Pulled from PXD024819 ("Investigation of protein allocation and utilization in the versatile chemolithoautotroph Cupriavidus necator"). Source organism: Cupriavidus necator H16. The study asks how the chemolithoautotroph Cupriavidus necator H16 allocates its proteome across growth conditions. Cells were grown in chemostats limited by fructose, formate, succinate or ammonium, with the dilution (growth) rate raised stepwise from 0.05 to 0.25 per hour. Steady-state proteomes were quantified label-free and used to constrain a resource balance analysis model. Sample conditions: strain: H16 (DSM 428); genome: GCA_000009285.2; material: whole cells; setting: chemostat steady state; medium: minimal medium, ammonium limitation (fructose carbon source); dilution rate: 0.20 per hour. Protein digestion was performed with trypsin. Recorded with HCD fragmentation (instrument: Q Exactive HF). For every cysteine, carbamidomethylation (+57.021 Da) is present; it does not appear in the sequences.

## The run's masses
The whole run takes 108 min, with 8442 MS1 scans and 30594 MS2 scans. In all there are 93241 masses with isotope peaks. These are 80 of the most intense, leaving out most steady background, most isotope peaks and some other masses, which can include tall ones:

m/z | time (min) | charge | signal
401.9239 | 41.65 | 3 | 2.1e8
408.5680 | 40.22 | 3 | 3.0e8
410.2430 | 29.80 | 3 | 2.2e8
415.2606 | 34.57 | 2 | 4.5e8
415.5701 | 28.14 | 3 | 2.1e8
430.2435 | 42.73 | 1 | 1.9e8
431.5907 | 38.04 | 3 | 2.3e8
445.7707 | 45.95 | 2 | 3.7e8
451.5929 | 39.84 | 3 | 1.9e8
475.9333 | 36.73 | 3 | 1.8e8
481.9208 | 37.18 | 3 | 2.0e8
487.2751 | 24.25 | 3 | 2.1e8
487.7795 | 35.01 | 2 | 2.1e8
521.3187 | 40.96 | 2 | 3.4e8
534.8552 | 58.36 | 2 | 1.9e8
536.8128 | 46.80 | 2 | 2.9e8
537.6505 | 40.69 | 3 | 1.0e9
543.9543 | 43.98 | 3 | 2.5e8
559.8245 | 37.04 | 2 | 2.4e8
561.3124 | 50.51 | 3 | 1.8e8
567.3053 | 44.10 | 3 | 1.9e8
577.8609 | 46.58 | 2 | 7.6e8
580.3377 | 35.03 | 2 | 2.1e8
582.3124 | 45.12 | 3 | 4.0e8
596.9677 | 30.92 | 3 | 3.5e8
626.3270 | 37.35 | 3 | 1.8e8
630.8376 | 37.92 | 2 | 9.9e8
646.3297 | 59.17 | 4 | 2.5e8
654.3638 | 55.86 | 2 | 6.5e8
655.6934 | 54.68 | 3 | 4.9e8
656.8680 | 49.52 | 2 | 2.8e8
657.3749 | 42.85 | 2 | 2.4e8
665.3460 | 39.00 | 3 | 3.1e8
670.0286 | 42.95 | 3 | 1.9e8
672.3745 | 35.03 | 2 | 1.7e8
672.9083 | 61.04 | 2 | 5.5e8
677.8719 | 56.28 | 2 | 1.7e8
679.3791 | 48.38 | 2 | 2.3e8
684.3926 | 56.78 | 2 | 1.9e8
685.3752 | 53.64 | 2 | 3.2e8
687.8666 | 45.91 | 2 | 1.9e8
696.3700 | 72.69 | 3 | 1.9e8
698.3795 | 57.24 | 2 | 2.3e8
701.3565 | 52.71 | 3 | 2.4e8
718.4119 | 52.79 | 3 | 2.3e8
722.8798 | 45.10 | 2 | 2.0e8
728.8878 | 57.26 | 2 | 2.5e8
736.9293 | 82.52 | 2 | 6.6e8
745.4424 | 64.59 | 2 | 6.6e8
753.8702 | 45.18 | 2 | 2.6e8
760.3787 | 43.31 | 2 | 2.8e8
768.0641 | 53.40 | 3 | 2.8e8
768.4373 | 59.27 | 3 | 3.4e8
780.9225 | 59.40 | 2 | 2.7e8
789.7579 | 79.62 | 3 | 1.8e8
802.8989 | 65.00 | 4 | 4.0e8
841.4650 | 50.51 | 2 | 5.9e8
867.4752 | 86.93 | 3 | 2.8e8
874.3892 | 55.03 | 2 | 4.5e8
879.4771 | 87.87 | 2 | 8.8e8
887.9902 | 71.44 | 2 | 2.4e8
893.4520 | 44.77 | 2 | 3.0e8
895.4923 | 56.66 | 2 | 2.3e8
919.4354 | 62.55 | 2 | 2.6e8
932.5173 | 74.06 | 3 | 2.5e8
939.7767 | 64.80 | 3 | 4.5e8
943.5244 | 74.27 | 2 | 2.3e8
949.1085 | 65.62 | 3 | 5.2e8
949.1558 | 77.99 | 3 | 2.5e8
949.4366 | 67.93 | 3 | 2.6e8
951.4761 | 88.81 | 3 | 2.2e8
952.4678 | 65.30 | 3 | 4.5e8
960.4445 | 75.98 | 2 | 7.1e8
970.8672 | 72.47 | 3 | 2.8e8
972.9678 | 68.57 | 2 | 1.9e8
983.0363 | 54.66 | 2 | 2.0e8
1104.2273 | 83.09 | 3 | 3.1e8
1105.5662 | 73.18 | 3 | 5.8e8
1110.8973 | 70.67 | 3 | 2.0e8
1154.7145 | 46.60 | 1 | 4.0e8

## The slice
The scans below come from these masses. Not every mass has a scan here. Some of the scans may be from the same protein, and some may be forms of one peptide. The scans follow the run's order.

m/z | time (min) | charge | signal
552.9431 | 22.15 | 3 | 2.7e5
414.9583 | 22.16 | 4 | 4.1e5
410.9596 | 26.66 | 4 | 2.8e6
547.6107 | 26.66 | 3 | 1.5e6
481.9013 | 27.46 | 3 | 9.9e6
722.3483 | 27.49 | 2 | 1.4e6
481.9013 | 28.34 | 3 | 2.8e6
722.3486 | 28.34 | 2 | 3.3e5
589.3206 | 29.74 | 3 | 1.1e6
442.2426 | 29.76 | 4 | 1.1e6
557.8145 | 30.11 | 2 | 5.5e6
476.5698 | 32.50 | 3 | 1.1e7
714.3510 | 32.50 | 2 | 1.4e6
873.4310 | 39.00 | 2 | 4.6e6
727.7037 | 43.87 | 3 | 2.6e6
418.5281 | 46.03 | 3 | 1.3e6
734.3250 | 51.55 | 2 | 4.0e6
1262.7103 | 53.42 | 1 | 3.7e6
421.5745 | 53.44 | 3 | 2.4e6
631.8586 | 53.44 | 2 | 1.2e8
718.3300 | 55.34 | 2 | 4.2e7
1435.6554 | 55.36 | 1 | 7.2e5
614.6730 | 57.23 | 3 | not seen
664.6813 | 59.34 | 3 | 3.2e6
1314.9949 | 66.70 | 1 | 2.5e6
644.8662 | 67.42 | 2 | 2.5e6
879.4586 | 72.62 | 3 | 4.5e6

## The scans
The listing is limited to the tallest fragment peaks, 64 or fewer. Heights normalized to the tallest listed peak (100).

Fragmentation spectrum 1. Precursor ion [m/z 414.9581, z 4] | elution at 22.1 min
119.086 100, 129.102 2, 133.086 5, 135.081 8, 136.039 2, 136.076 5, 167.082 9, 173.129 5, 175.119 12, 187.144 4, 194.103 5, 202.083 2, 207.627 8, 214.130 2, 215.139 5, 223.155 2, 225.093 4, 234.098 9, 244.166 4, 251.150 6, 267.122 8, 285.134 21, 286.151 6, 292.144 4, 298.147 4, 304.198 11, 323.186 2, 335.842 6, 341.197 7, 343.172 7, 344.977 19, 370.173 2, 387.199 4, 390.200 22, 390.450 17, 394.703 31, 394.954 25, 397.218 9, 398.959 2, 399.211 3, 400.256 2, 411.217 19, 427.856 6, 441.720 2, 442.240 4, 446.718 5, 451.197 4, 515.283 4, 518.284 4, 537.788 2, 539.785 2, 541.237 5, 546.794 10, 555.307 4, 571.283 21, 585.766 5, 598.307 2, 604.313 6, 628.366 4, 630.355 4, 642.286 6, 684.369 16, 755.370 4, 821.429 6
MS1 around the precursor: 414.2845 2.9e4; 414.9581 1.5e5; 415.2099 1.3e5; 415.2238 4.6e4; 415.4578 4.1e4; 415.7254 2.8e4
Candidate peptides:
#1 GREVELHLTGNM(+15.99)ER, very strong
Protein: Copper resistance protein A, multi-copper oxidase (copA, Q0JZ57)
Interpreted peaks:
175.119 y1
214.130 b2
286.151 y2-H2O
343.172 b3
387.199 y3-CH4SO
398.959 precursor-CH4SO++++
399.211 precursor-CH4SO++++ isotope
411.217 b7++
442.240 b4
451.197 y3
518.284 b9++
537.788 b10-H2O++
546.794 b10++
571.283 b5
684.369 b6
821.429 b7

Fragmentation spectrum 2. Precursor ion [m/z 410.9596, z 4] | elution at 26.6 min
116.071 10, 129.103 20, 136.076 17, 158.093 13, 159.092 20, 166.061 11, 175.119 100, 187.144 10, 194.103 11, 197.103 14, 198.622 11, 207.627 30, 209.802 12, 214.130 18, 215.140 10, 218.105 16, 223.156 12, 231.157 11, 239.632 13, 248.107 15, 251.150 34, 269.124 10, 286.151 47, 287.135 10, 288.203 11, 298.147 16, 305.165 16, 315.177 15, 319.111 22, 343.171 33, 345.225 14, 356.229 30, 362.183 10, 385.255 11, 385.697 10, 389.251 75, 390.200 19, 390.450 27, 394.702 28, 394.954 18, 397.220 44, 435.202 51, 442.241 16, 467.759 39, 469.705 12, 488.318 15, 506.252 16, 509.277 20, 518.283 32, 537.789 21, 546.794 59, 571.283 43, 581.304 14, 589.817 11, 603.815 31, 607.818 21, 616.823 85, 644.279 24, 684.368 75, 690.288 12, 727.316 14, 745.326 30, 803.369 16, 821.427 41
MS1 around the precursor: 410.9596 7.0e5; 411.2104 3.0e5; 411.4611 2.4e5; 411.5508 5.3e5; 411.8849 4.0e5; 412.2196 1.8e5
Against scan 1, the neutral mass is about 15.99 Da lighter. Recurring here: that scan's b3, b4, b5, b6, b7, b9++, b10++ and y1. Shifted by that mass: scan 1's y3 to 435.202.
Candidate peptides:
#1 GREVELHLTGNMER, very strong
Protein: Copper resistance protein A, multi-copper oxidase (copA, Q0JZ57)
Interpreted peaks:
158.093 y1-NH3
175.119 y1
187.144 LT-CO internal
197.103 b2-NH3
214.130 b2
215.140 LT internal
218.105 y3++
223.156 LH-CO internal
251.150 LH internal
286.151 y2-H2O
287.135 y2-NH3
315.177 a3
343.171 b3
435.202 y3
442.241 b4
467.759 b8++
509.277 b9-H2O++
518.283 b9++
537.789 b10-H2O++
546.794 b10++
571.283 b5
603.815 b11++
684.368 b6
690.288 y6-NH3
803.369 y7-NH3
821.427 b7

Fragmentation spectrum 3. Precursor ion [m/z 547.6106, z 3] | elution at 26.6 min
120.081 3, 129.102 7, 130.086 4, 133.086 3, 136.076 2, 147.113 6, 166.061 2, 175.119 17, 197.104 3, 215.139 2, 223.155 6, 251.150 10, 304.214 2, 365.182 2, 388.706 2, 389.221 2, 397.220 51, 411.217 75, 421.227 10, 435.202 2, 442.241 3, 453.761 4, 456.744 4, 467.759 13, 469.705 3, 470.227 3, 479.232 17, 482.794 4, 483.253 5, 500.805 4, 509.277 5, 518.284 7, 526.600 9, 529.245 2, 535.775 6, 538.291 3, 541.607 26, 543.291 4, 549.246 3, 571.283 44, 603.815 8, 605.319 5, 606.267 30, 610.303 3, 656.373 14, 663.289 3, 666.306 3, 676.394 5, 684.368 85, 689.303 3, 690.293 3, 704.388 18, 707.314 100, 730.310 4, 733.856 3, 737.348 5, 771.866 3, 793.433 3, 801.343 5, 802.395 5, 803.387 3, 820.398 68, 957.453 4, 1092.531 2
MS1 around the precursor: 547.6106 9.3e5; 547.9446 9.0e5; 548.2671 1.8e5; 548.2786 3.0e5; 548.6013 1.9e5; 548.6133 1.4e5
Same neutral mass as scan 2, in a different charge state and at about the same time. Recurring here: that scan's b4, b5, b6, b8++, b9++, b11++, y1 and y3.
Candidate peptides:
#1 GREVELHLTGNMER, very strong
Protein: Copper resistance protein A, multi-copper oxidase (copA, Q0JZ57)
Interpreted peaks:
175.119 y1
197.104 b2-NH3
215.139 LT internal
223.155 LH-CO internal
251.150 LH internal
411.217 b7++
435.202 y3
442.241 b4
467.759 b8++
470.227 y8-H2O++
479.232 y8++
509.277 b9-H2O++
518.284 b9++
535.775 y9++
541.607 precursor-H2O+++
543.291 a5
549.246 y4
571.283 b5
603.815 b11++
606.267 y5
656.373 a6
684.368 b6
689.303 y6-H2O
690.293 y6-NH3
707.314 y6
733.856 b13++
802.395 y7-H2O
820.398 y7
957.453 y8

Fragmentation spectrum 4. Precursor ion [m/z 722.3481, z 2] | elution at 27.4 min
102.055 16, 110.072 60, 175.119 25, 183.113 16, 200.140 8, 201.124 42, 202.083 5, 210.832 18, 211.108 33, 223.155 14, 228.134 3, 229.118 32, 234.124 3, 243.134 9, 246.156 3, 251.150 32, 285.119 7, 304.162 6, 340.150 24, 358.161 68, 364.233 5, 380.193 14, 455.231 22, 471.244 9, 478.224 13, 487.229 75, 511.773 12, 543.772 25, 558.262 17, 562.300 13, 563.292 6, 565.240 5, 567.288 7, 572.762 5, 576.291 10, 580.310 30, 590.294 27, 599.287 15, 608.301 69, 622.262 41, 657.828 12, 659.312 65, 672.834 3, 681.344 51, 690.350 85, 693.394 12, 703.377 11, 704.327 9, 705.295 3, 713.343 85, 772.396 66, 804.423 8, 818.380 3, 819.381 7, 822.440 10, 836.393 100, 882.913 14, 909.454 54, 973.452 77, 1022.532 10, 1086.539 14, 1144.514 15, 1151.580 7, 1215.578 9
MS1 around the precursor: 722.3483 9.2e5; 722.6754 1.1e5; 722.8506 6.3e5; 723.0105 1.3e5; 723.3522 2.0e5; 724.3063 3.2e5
Relative to scan 1, this peptide measures about 213.12 Da lighter. The peaks in common include scan 1's y1. Shifted by that mass: scan 1's b4 to 229.118 (b2 here), b5 to 358.161 (b3 here), b6 to 471.244 (b4 here), b7 to 608.301 (b5 here).
Candidate peptides:
#1 EVELHLTGNM(+15.99)ER, very strong
Protein: Copper resistance protein A, multi-copper oxidase (copA, Q0JZ57)
Interpreted peaks:
102.055 a1
110.072 H immonium
175.119 y1
201.124 a2
211.108 b2-H2O
223.155 LH-CO internal
229.118 b2
243.134 EL internal
251.150 LH internal
304.162 y2
340.150 b3-H2O
358.161 b3
364.233 LHL internal
380.193 ELH internal
455.231 y8-CH4SO++
471.244 b4
478.224 y8-H2O++
487.229 y8++
511.773 y9-CH4SO++
543.772 y9++
558.262 y5-CH4SO
565.240 y4
580.310 a5
590.294 b5-H2O
599.287 y10-H2O++
608.301 b5
622.262 y5
657.828 y11++
659.312 y6-CH4SO
690.350 precursor-CH4SO++
703.377 b6-H2O
705.295 y6-H2O
713.343 precursor-H2O++
772.396 y7-CH4SO
804.423 b7-H2O
818.380 y7-H2O
822.440 b7
836.393 y7
909.454 y8-CH4SO
973.452 y8
1022.532 y9-CH4SO
1086.539 y9
1151.580 y10-CH4SO
1215.578 y10

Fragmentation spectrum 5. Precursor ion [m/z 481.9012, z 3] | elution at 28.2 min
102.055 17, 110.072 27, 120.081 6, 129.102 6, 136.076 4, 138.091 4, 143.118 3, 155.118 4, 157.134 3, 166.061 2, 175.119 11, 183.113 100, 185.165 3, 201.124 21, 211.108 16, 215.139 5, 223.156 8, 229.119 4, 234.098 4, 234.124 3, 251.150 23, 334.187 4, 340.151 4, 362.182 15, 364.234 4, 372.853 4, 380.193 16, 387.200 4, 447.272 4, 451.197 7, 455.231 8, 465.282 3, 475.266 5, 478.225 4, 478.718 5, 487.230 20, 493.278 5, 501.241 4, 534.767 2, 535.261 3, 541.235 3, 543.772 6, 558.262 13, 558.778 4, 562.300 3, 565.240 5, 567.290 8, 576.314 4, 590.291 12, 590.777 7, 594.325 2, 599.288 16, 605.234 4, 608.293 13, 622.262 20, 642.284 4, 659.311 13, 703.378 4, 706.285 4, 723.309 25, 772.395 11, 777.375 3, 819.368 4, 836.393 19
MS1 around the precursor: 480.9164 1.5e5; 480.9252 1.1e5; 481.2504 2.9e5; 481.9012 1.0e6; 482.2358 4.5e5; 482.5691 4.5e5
Same neutral mass as scan 4, in a different charge state. Shared peaks include that scan's b2, y1, y4, y5, y7, y8++ and y9++.
Candidate peptides:
#1 EVELHLTGNM(+15.99)ER, very strong
Protein: Copper resistance protein A, multi-copper oxidase (copA, Q0JZ57)
Interpreted peaks:
102.055 a1
110.072 H immonium
175.119 y1
201.124 a2
211.108 b2-H2O
215.139 LT internal
223.156 LH-CO internal
229.119 b2
251.150 LH internal
340.151 b3-H2O
362.182 ELH-H2O internal
364.234 LHL internal
380.193 ELH internal
387.200 y3-CH4SO
451.197 y3
455.231 y8-CH4SO++
465.282 LHLT internal
478.225 y8-H2O++
478.718 y8-NH3++
487.230 y8++
493.278 ELHL internal
501.241 y4-CH4SO
534.767 y9-H2O++
535.261 y9-NH3++
543.772 y9++
558.262 y5-CH4SO
565.240 y4
590.291 b5-H2O
599.288 y10-H2O++
605.234 y5-NH3
622.262 y5
659.311 y6-CH4SO
703.378 b6-H2O
706.285 y6-NH3
723.309 y6
772.395 y7-CH4SO
819.368 y7-NH3
836.393 y7

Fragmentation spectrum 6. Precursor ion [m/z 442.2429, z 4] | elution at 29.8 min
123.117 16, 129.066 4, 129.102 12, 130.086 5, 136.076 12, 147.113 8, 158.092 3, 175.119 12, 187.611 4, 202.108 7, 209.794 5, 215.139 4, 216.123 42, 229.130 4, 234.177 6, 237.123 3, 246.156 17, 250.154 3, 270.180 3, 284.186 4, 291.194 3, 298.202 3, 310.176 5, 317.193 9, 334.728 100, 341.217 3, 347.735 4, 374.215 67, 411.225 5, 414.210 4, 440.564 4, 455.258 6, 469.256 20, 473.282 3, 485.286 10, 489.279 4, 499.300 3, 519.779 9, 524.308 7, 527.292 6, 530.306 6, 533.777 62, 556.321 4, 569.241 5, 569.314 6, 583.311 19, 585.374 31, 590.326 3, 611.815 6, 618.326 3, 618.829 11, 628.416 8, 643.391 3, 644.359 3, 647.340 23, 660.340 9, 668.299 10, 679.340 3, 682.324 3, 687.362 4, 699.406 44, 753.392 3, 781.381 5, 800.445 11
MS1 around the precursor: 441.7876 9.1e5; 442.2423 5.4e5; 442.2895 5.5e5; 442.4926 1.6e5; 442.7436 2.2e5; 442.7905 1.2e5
Candidate peptides:
#1 RGTQLMLHEVAGVGAAR, very strong
Protein: Probable cytosol aminopeptidase (pepA, Q0K7F5)
Interpreted peaks:
158.092 b3++
175.119 y1
187.611 y4++
229.130 y2-NH3
246.156 y2
317.193 y3
374.215 y4
469.256 b8++
473.282 y5
530.306 y6
533.777 b9++
556.321 b5
583.311 b10++
618.829 b11++
647.340 b12++
687.362 b6
800.445 b7

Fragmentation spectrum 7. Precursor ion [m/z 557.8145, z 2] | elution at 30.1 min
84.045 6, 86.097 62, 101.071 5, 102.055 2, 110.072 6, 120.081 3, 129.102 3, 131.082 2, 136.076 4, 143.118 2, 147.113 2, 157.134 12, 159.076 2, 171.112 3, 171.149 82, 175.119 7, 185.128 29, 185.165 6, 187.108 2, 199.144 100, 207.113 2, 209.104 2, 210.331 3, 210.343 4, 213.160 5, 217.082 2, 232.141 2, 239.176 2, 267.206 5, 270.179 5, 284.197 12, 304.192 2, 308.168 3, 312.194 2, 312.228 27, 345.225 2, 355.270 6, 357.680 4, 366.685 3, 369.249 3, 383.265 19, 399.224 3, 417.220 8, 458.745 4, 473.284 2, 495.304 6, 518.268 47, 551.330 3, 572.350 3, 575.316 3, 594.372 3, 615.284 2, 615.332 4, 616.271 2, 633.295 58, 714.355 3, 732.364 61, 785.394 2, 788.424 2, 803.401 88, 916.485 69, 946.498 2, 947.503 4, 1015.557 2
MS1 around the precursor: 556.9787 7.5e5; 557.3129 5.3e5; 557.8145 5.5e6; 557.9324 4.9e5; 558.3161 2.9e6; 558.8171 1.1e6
Candidate peptides:
#1 VVIAVDTGNAR, very strong
Protein: Probable cytosol aminopeptidase (pepA, Q0K7F5)
Interpreted peaks:
86.097 L/I immonium
131.082 TG-CO internal
143.118 AV-CO internal
157.134 IA-CO internal
159.076 TG internal
171.112 AV internal
171.149 a2
175.119 y1
185.128 IA internal
185.165 VI-CO internal
199.144 b2
213.160 VI internal
217.082 DT internal
284.197 VIA internal
312.228 b3
355.270 a4
357.680 y7-H2O++
366.685 y7++
383.265 b4
399.224 IAVD internal
417.220 y4
458.745 y9++
518.268 y5
615.284 y6-H2O
616.271 y6-NH3
633.295 y6
714.355 y7-H2O
732.364 y7
785.394 y8-H2O
803.401 y8
916.485 y9
1015.557 y10
Probable co-eluting peptide: RLPQVQGTSEVQIGR (3+, m/z 556.64): y2 232.141, y3 345.225, y4 473.284, b4 495.304, y5 572.350, b5 594.372, y7 788.424, y9 946.498

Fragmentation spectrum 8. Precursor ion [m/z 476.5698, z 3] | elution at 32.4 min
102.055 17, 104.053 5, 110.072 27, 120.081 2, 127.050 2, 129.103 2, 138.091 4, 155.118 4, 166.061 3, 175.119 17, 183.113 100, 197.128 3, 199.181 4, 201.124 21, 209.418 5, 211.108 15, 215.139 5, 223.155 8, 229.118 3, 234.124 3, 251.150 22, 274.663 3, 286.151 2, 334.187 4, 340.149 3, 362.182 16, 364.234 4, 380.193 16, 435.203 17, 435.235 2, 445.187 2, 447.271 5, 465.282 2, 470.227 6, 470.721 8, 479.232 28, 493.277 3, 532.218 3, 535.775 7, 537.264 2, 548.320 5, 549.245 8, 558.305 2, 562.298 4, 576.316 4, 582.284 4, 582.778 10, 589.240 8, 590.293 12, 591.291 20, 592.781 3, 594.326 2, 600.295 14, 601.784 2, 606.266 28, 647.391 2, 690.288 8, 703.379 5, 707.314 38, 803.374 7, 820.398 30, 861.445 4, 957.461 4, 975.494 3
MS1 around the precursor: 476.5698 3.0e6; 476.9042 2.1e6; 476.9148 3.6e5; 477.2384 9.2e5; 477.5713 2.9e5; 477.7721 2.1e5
Compared with scan 4, the neutral mass is about 15.99 Da lighter. Recurring here: scan 4's b2 and y1. Moved by the same mass, divided by the ion's charge: scan 4's y4 to 549.245, y5 to 606.266, y7 to 820.398, y8 to 957.461, y8++ to 479.232.
Candidate peptides:
#1 EVELHLTGNMER, very strong
Protein: Copper resistance protein A, multi-copper oxidase (copA, Q0JZ57)
Interpreted peaks:
102.055 a1
104.053 M immonium
110.072 H immonium
175.119 y1
197.128 LT-H2O internal
201.124 a2
211.108 b2-H2O
215.139 LT internal
223.155 LH-CO internal
229.118 b2
251.150 LH internal
286.151 y2-H2O
340.149 b3-H2O
362.182 ELH-H2O internal
364.234 LHL internal
380.193 ELH internal
435.203 y3
465.282 LHLT internal
470.227 y8-H2O++
470.721 y8-NH3++
479.232 y8++
493.277 ELHL internal
532.218 y4-NH3
535.775 y9++
549.245 y4
589.240 y5-NH3
590.293 b5-H2O
591.291 y10-H2O++
600.295 y10++
606.266 y5
690.288 y6-NH3
703.379 b6-H2O
707.314 y6
803.374 y7-NH3
820.398 y7
861.445 b8-H2O
957.461 y8
975.494 b9-H2O

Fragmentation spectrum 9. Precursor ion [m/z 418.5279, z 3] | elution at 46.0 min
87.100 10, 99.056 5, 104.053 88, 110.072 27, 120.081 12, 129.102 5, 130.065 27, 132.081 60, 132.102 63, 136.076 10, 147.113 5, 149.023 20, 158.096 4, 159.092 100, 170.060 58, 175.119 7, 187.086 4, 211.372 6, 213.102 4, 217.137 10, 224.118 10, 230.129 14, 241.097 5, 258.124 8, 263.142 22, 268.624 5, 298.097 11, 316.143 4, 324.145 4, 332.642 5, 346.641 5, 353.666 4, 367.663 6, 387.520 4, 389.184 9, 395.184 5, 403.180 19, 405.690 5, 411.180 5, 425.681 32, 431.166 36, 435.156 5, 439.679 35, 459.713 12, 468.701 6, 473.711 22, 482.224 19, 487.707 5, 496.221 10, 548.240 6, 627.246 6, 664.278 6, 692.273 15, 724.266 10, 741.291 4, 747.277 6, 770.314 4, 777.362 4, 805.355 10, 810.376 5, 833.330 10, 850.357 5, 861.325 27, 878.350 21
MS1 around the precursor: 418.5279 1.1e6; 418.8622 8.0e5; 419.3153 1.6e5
Candidate peptides:
#1 WAWHCHLML, very strong
Protein: Copper resistance protein A, multi-copper oxidase (copA, Q0JZ57)
Interpreted peaks:
104.053 M immonium
110.072 H immonium
132.102 y1
159.092 W immonium
230.129 a2
258.124 b2
263.142 y2
298.097 HC internal
324.145 WH internal
395.184 AWH internal
405.690 y6++
411.180 CHL internal
435.156 HCH internal
439.679 b6++
496.221 b7++
548.240 HCHL internal
741.291 b5
810.376 y6
850.357 a6
878.350 b6

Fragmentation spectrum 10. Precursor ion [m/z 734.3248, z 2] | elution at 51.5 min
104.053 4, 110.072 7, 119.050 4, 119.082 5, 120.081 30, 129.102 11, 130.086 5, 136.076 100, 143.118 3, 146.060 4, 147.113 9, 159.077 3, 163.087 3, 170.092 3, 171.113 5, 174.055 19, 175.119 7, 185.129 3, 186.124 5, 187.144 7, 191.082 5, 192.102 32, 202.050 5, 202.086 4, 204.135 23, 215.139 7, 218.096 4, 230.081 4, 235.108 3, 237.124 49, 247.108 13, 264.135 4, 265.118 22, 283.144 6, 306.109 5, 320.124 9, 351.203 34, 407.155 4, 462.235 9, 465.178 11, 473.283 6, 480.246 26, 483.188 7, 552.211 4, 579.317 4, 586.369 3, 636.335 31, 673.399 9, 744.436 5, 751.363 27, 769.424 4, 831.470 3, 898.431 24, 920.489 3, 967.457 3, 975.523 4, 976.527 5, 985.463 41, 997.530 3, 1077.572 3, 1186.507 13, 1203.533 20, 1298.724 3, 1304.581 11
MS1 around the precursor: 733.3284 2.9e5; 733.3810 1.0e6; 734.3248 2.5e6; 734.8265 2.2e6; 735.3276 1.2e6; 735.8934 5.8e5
Candidate peptides:
#1 YTW(+31.99)SFDGVEFGK, strong
Protein: Copper resistance protein A, multi-copper oxidase (copA, Q0JZ57)
Interpreted peaks:
120.081 F immonium
129.102 y1-H2O
130.086 y1-NH3
136.076 Y immonium
147.113 y1
186.124 y2-H2O
204.135 y2
235.108 SF internal
237.124 a2
247.108 b2-H2O
265.118 b2
306.109 W(+31.99)S internal
320.124 TW(+31.99) internal
351.203 y3
407.155 TW(+31.99)S internal
462.235 y4-H2O
465.178 b3-H2O
480.246 y4
483.188 b3
552.211 b4-H2O
579.317 y5
636.335 y6
751.363 y7
898.431 y8
967.457 y9-H2O
985.463 y9
1186.507 y10-NH3
1203.533 y10
1304.581 y11

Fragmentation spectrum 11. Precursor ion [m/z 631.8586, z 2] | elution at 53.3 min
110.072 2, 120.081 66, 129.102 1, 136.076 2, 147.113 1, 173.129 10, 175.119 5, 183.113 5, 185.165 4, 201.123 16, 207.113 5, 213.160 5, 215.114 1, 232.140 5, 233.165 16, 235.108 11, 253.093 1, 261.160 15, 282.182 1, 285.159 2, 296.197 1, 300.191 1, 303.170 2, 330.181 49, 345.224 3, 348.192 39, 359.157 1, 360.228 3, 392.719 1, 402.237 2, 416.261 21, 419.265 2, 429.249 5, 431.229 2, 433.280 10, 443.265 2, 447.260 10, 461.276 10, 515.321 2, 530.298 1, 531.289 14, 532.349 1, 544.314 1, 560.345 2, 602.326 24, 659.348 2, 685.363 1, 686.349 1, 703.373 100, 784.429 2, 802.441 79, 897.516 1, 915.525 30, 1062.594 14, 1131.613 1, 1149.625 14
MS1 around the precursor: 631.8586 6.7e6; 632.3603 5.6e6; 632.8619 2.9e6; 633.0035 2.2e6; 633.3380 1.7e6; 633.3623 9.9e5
Candidate peptides:
#1 ISFLVTADALGR, very strong
Protein: Copper resistance protein A, multi-copper oxidase (copA, Q0JZ57)
Interpreted peaks:
120.081 F immonium
173.129 a2
175.119 y1
183.113 b2-H2O
185.165 LV-CO internal
201.123 b2
207.113 SF-CO internal
213.160 LV internal
215.114 y2-NH3
232.140 y2
233.165 FL-CO internal
235.108 SF internal
261.160 FL internal
330.181 b3-H2O
345.224 y3
348.192 b3
359.157 TADA internal
360.228 FLV internal
392.719 y8-H2O++
416.261 y4
433.280 a4
443.265 b4-H2O
447.260 SFLV internal
461.276 b4
531.289 y5
532.349 a5
560.345 b5
602.326 y6
685.363 y7-H2O
686.349 y7-NH3
703.373 y7
784.429 y8-H2O
802.441 y8
897.516 y9-H2O
915.525 y9
1062.594 y10
1131.613 y11-H2O
1149.625 y11

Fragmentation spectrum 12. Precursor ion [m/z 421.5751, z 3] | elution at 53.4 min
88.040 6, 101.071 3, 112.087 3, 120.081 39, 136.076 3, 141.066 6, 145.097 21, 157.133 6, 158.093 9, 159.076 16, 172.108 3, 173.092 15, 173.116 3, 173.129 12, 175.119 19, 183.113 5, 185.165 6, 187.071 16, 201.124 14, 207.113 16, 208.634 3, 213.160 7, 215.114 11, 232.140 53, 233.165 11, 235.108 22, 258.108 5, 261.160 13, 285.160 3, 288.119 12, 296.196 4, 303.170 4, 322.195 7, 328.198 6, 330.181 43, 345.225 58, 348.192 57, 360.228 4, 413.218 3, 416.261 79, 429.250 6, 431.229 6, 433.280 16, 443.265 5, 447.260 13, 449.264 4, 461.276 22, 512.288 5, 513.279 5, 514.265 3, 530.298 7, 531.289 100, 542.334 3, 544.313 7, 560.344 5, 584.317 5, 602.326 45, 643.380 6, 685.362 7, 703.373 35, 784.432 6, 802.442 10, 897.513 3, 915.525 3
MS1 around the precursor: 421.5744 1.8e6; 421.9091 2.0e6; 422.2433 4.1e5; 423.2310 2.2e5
Same neutral mass as scan 11, in a different charge state and at about the same time. The peaks in common include scan 11's y2, y3, y4, y5, y6, y7, y8 and y9.
Candidate peptides:
#1 ISFLVTADALGR, very strong
Protein: Copper resistance protein A, multi-copper oxidase (copA, Q0JZ57)
Interpreted peaks:
88.040 D immonium
112.087 R-NH3 immonium
120.081 F immonium
145.097 TA-CO internal
158.093 y1-NH3
159.076 AD-CO internal
173.092 TA internal
173.116 y3++
173.129 a2
175.119 y1
183.113 b2-H2O
185.165 LV-CO internal
187.071 AD internal
201.124 b2
207.113 SF-CO internal
208.634 y4++
213.160 LV internal
215.114 y2-NH3
232.140 y2
233.165 FL-CO internal
235.108 SF internal
258.108 ADA internal
261.160 FL internal
288.119 TAD internal
328.198 y3-NH3
330.181 b3-H2O
345.225 y3
348.192 b3
360.228 FLV internal
416.261 y4
433.280 a4
443.265 b4-H2O
447.260 SFLV internal
449.264 y9-H2O++
461.276 b4
513.279 y5-H2O
514.265 y5-NH3
531.289 y5
542.334 b5-H2O
560.344 b5
584.317 y6-H2O
602.326 y6
643.380 b6-H2O
685.362 y7-H2O
703.373 y7
784.432 y8-H2O
802.442 y8
897.513 y9-H2O
915.525 y9

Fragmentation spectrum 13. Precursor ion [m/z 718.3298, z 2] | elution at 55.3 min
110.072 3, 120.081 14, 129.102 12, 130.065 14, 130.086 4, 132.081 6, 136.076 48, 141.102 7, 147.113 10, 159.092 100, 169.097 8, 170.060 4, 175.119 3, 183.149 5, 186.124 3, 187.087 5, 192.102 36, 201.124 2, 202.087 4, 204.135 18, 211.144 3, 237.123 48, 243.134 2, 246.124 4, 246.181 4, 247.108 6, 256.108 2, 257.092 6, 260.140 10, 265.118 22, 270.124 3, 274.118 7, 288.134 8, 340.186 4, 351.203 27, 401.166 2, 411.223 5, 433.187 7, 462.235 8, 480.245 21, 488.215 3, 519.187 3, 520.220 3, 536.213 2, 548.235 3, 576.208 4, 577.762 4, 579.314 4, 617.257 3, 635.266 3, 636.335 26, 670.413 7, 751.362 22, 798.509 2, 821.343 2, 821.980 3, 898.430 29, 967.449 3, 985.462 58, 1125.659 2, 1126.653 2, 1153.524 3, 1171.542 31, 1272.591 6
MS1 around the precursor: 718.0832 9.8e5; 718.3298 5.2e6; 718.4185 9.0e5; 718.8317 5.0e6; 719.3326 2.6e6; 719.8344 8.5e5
Against scan 10, this peptide measures about 31.99 Da lighter. Recurring here: scan 10's y2, y3, y4, y5, y6, y7, y8 and y9. Shifted by that mass: that scan's y10 to 1171.542, y11 to 1272.591.
Candidate peptides:
#1 YTWSFDGVEFGK, very strong
Protein: Copper resistance protein A, multi-copper oxidase (copA, Q0JZ57)
Interpreted peaks:
120.081 F immonium
129.102 y1-H2O
130.086 y1-NH3
136.076 Y immonium
147.113 y1
159.092 W immonium
186.124 y2-H2O
204.135 y2
237.123 a2
246.124 WS-CO internal
247.108 b2-H2O
256.108 WS-H2O internal
260.140 TW-CO internal
265.118 b2
270.124 TW-H2O internal
274.118 WS internal
288.134 TW internal
351.203 y3
401.166 DGVE internal
433.187 b3-H2O
462.235 y4-H2O
480.245 y4
520.220 b4-H2O
536.213 WSFD internal
577.762 y10-NH3++
579.314 y5
636.335 y6
751.362 y7
898.430 y8
967.449 y9-H2O
985.462 y9
1153.524 y10-H2O
1171.542 y10
1272.591 y11

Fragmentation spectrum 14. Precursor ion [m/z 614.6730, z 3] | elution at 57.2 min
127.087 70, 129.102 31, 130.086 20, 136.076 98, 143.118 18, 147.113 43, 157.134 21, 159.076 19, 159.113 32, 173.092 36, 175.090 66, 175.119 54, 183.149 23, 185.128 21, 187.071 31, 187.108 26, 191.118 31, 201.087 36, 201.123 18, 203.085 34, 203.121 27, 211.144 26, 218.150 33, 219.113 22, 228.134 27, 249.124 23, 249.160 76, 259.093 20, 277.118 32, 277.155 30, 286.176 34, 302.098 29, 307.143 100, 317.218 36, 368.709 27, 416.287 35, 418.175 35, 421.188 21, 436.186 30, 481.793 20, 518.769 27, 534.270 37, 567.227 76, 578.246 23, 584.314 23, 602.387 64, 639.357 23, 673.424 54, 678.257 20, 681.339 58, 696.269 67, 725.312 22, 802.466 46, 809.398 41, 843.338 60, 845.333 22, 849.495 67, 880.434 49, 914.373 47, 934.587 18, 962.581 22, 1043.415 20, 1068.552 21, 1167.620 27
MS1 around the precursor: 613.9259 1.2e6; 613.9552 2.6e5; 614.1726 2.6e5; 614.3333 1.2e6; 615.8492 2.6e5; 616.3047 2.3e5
Candidate peptides:
#1 GATGRPVPLLAQFLMDR, very strong
Protein: Probable cytosol aminopeptidase (pepA, Q0K7F5)
Interpreted peaks:
175.119 y1
368.709 b8++
421.188 y3
481.793 b10++
534.270 y4
639.357 b7
681.339 y5
809.398 y6
849.495 b9
880.434 y7
934.587 a10
962.581 b10
Probable co-eluting peptide: YIADDFAEAFEMECK (3+, m/z 613.59): y1 147.113, b2 277.155, y2 307.143, y3 436.186, y4 567.227, b5 578.246, y5 696.269, b6 725.312, y6 843.338, y7 914.373, y8 1043.415

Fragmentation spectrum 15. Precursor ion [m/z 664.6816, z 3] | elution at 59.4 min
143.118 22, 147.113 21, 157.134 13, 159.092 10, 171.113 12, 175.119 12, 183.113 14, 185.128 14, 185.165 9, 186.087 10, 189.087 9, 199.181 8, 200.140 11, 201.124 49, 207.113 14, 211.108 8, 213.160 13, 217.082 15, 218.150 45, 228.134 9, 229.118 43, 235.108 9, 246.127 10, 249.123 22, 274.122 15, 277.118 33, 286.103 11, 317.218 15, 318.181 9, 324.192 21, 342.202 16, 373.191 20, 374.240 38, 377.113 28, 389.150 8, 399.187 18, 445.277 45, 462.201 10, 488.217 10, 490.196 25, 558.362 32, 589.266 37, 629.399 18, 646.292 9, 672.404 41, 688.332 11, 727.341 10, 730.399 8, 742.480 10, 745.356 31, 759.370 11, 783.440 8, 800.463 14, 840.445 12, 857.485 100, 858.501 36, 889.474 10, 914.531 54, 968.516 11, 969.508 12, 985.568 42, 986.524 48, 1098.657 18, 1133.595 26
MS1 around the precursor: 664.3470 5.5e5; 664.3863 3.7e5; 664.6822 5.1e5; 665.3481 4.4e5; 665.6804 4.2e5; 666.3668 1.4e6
Candidate peptides:
#1 TDCLVVGLFEGQNLAGVAK via the M+1 peak, very strong
Protein: Probable cytosol aminopeptidase (pepA, Q0K7F5)
Interpreted peaks:
143.118 GL-CO internal
147.113 y1
157.134 LA-CO internal
171.113 GL internal
185.128 LA internal
185.165 LV-CO internal
186.087 GQ internal
189.087 a2
200.140 y2-H2O
201.124 y2-NH3
213.160 LV internal
217.082 b2
218.150 y2
228.134 NL internal
246.127 CL-CO internal
249.123 FE-CO internal
274.122 CL internal
277.118 FE internal
317.218 y3
318.181 GLF internal
373.191 CLV internal
374.240 y4
377.113 b3
389.150 DCL internal
445.277 y5
462.201 a4
488.217 DCLV internal
490.196 b4
558.362 y6
589.266 b5
672.404 y7
688.332 b6
727.341 b7-H2O
745.356 b7
783.440 y8-NH3
800.463 y8
857.485 y9
968.516 y10-H2O
969.508 y10-NH3
986.524 y10
1133.595 y11

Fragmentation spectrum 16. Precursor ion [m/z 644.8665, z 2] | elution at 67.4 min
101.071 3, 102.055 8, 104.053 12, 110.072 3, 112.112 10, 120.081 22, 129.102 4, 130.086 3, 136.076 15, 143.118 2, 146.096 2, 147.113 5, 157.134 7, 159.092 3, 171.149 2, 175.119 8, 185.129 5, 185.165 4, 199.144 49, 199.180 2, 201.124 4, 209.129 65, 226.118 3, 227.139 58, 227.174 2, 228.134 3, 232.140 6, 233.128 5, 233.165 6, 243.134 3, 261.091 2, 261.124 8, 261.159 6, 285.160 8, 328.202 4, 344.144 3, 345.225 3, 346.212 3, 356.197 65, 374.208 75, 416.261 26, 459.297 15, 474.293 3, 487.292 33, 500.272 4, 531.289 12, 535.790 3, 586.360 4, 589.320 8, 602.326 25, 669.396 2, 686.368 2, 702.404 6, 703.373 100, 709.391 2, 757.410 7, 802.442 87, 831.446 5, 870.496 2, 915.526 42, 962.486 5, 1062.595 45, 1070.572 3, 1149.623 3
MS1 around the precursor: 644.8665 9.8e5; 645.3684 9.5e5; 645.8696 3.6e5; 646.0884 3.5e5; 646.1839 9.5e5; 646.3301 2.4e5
Relative to scan 12, the neutral mass is about 26.01 Da heavier. The peaks in common include that scan's y2, y3, y4, y5, y6, y7, y8 and y9. Shifted by that mass: scan 12's b2 to 227.139, b3 to 374.208, b4 to 487.292, b5 to 586.360.
Candidate peptides:
#1 (+26.02)-ISFLVTADALGR, strong
Protein: Copper resistance protein A, multi-copper oxidase (copA, Q0JZ57)
Interpreted peaks:
112.112 a1
120.081 F immonium
157.134 AL-CO internal
175.119 y1
185.129 AL internal
199.144 a2
201.124 VT internal
209.129 b2-H2O
227.139 b2
232.140 y2
233.165 FL-CO internal
261.159 FL internal
328.202 y3-NH3
345.225 y3
346.212 a3
356.197 b3-H2O
374.208 b3
416.261 y4
459.297 a4
487.292 b4
531.289 y5
586.360 b5
602.326 y6
669.396 b6-H2O
703.373 y7
802.442 y8
915.526 y9
1062.595 y10
1149.623 y11

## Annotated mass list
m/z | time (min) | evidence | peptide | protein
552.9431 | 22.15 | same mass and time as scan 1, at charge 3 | GREVELHLTGNM(+15.99)ER | copA
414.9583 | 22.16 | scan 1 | GREVELHLTGNM(+15.99)ER | copA
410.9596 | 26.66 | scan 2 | GREVELHLTGNMER | copA
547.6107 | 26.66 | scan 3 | GREVELHLTGNMER | copA
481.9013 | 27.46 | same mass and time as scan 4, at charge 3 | EVELHLTGNM(+15.99)ER | copA
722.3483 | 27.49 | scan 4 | EVELHLTGNM(+15.99)ER | copA
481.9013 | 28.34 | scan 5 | EVELHLTGNM(+15.99)ER | copA
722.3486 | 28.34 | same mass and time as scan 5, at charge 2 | EVELHLTGNM(+15.99)ER | copA
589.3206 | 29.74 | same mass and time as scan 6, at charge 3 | RGTQLMLHEVAGVGAAR | pepA
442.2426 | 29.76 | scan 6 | RGTQLMLHEVAGVGAAR | pepA
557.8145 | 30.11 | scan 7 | VVIAVDTGNAR | pepA
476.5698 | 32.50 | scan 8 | EVELHLTGNMER | copA
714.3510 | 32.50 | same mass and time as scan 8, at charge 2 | EVELHLTGNMER | copA
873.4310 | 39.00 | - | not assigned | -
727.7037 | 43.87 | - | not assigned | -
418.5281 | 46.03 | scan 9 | WAWHCHLML | copA
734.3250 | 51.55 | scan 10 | YTW(+31.99)SFDGVEFGK | copA
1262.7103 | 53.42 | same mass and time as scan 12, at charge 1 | ISFLVTADALGR | copA
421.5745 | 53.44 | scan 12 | ISFLVTADALGR | copA
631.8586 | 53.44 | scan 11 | ISFLVTADALGR | copA
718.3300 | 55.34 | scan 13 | YTWSFDGVEFGK | copA
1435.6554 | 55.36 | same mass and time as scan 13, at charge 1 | YTWSFDGVEFGK | copA
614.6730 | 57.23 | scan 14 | GATGRPVPLLAQFLMDR | pepA
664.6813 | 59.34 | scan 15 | TDCLVVGLFEGQNLAGVAK via the M+1 peak | pepA
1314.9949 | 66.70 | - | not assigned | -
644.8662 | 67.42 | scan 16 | (+26.02)-ISFLVTADALGR | copA
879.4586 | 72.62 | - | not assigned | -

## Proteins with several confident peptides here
- Scans 1, 2, 3, 4, 5, 8, 9, 10, 11, 12, 13 and 16: 5 peptides of Copper resistance protein A, multi-copper oxidase (copA, Q0JZ57). These scans cover residues 499-524 and 581-601 of its 614 residues.
- Scans 6, 7, 14 and 15: 4 peptides of Probable cytosol aminopeptidase (pepA, Q0K7F5). These scans cover residues 23-41, 64-80, 175-185 and 494-510 of its 512 residues.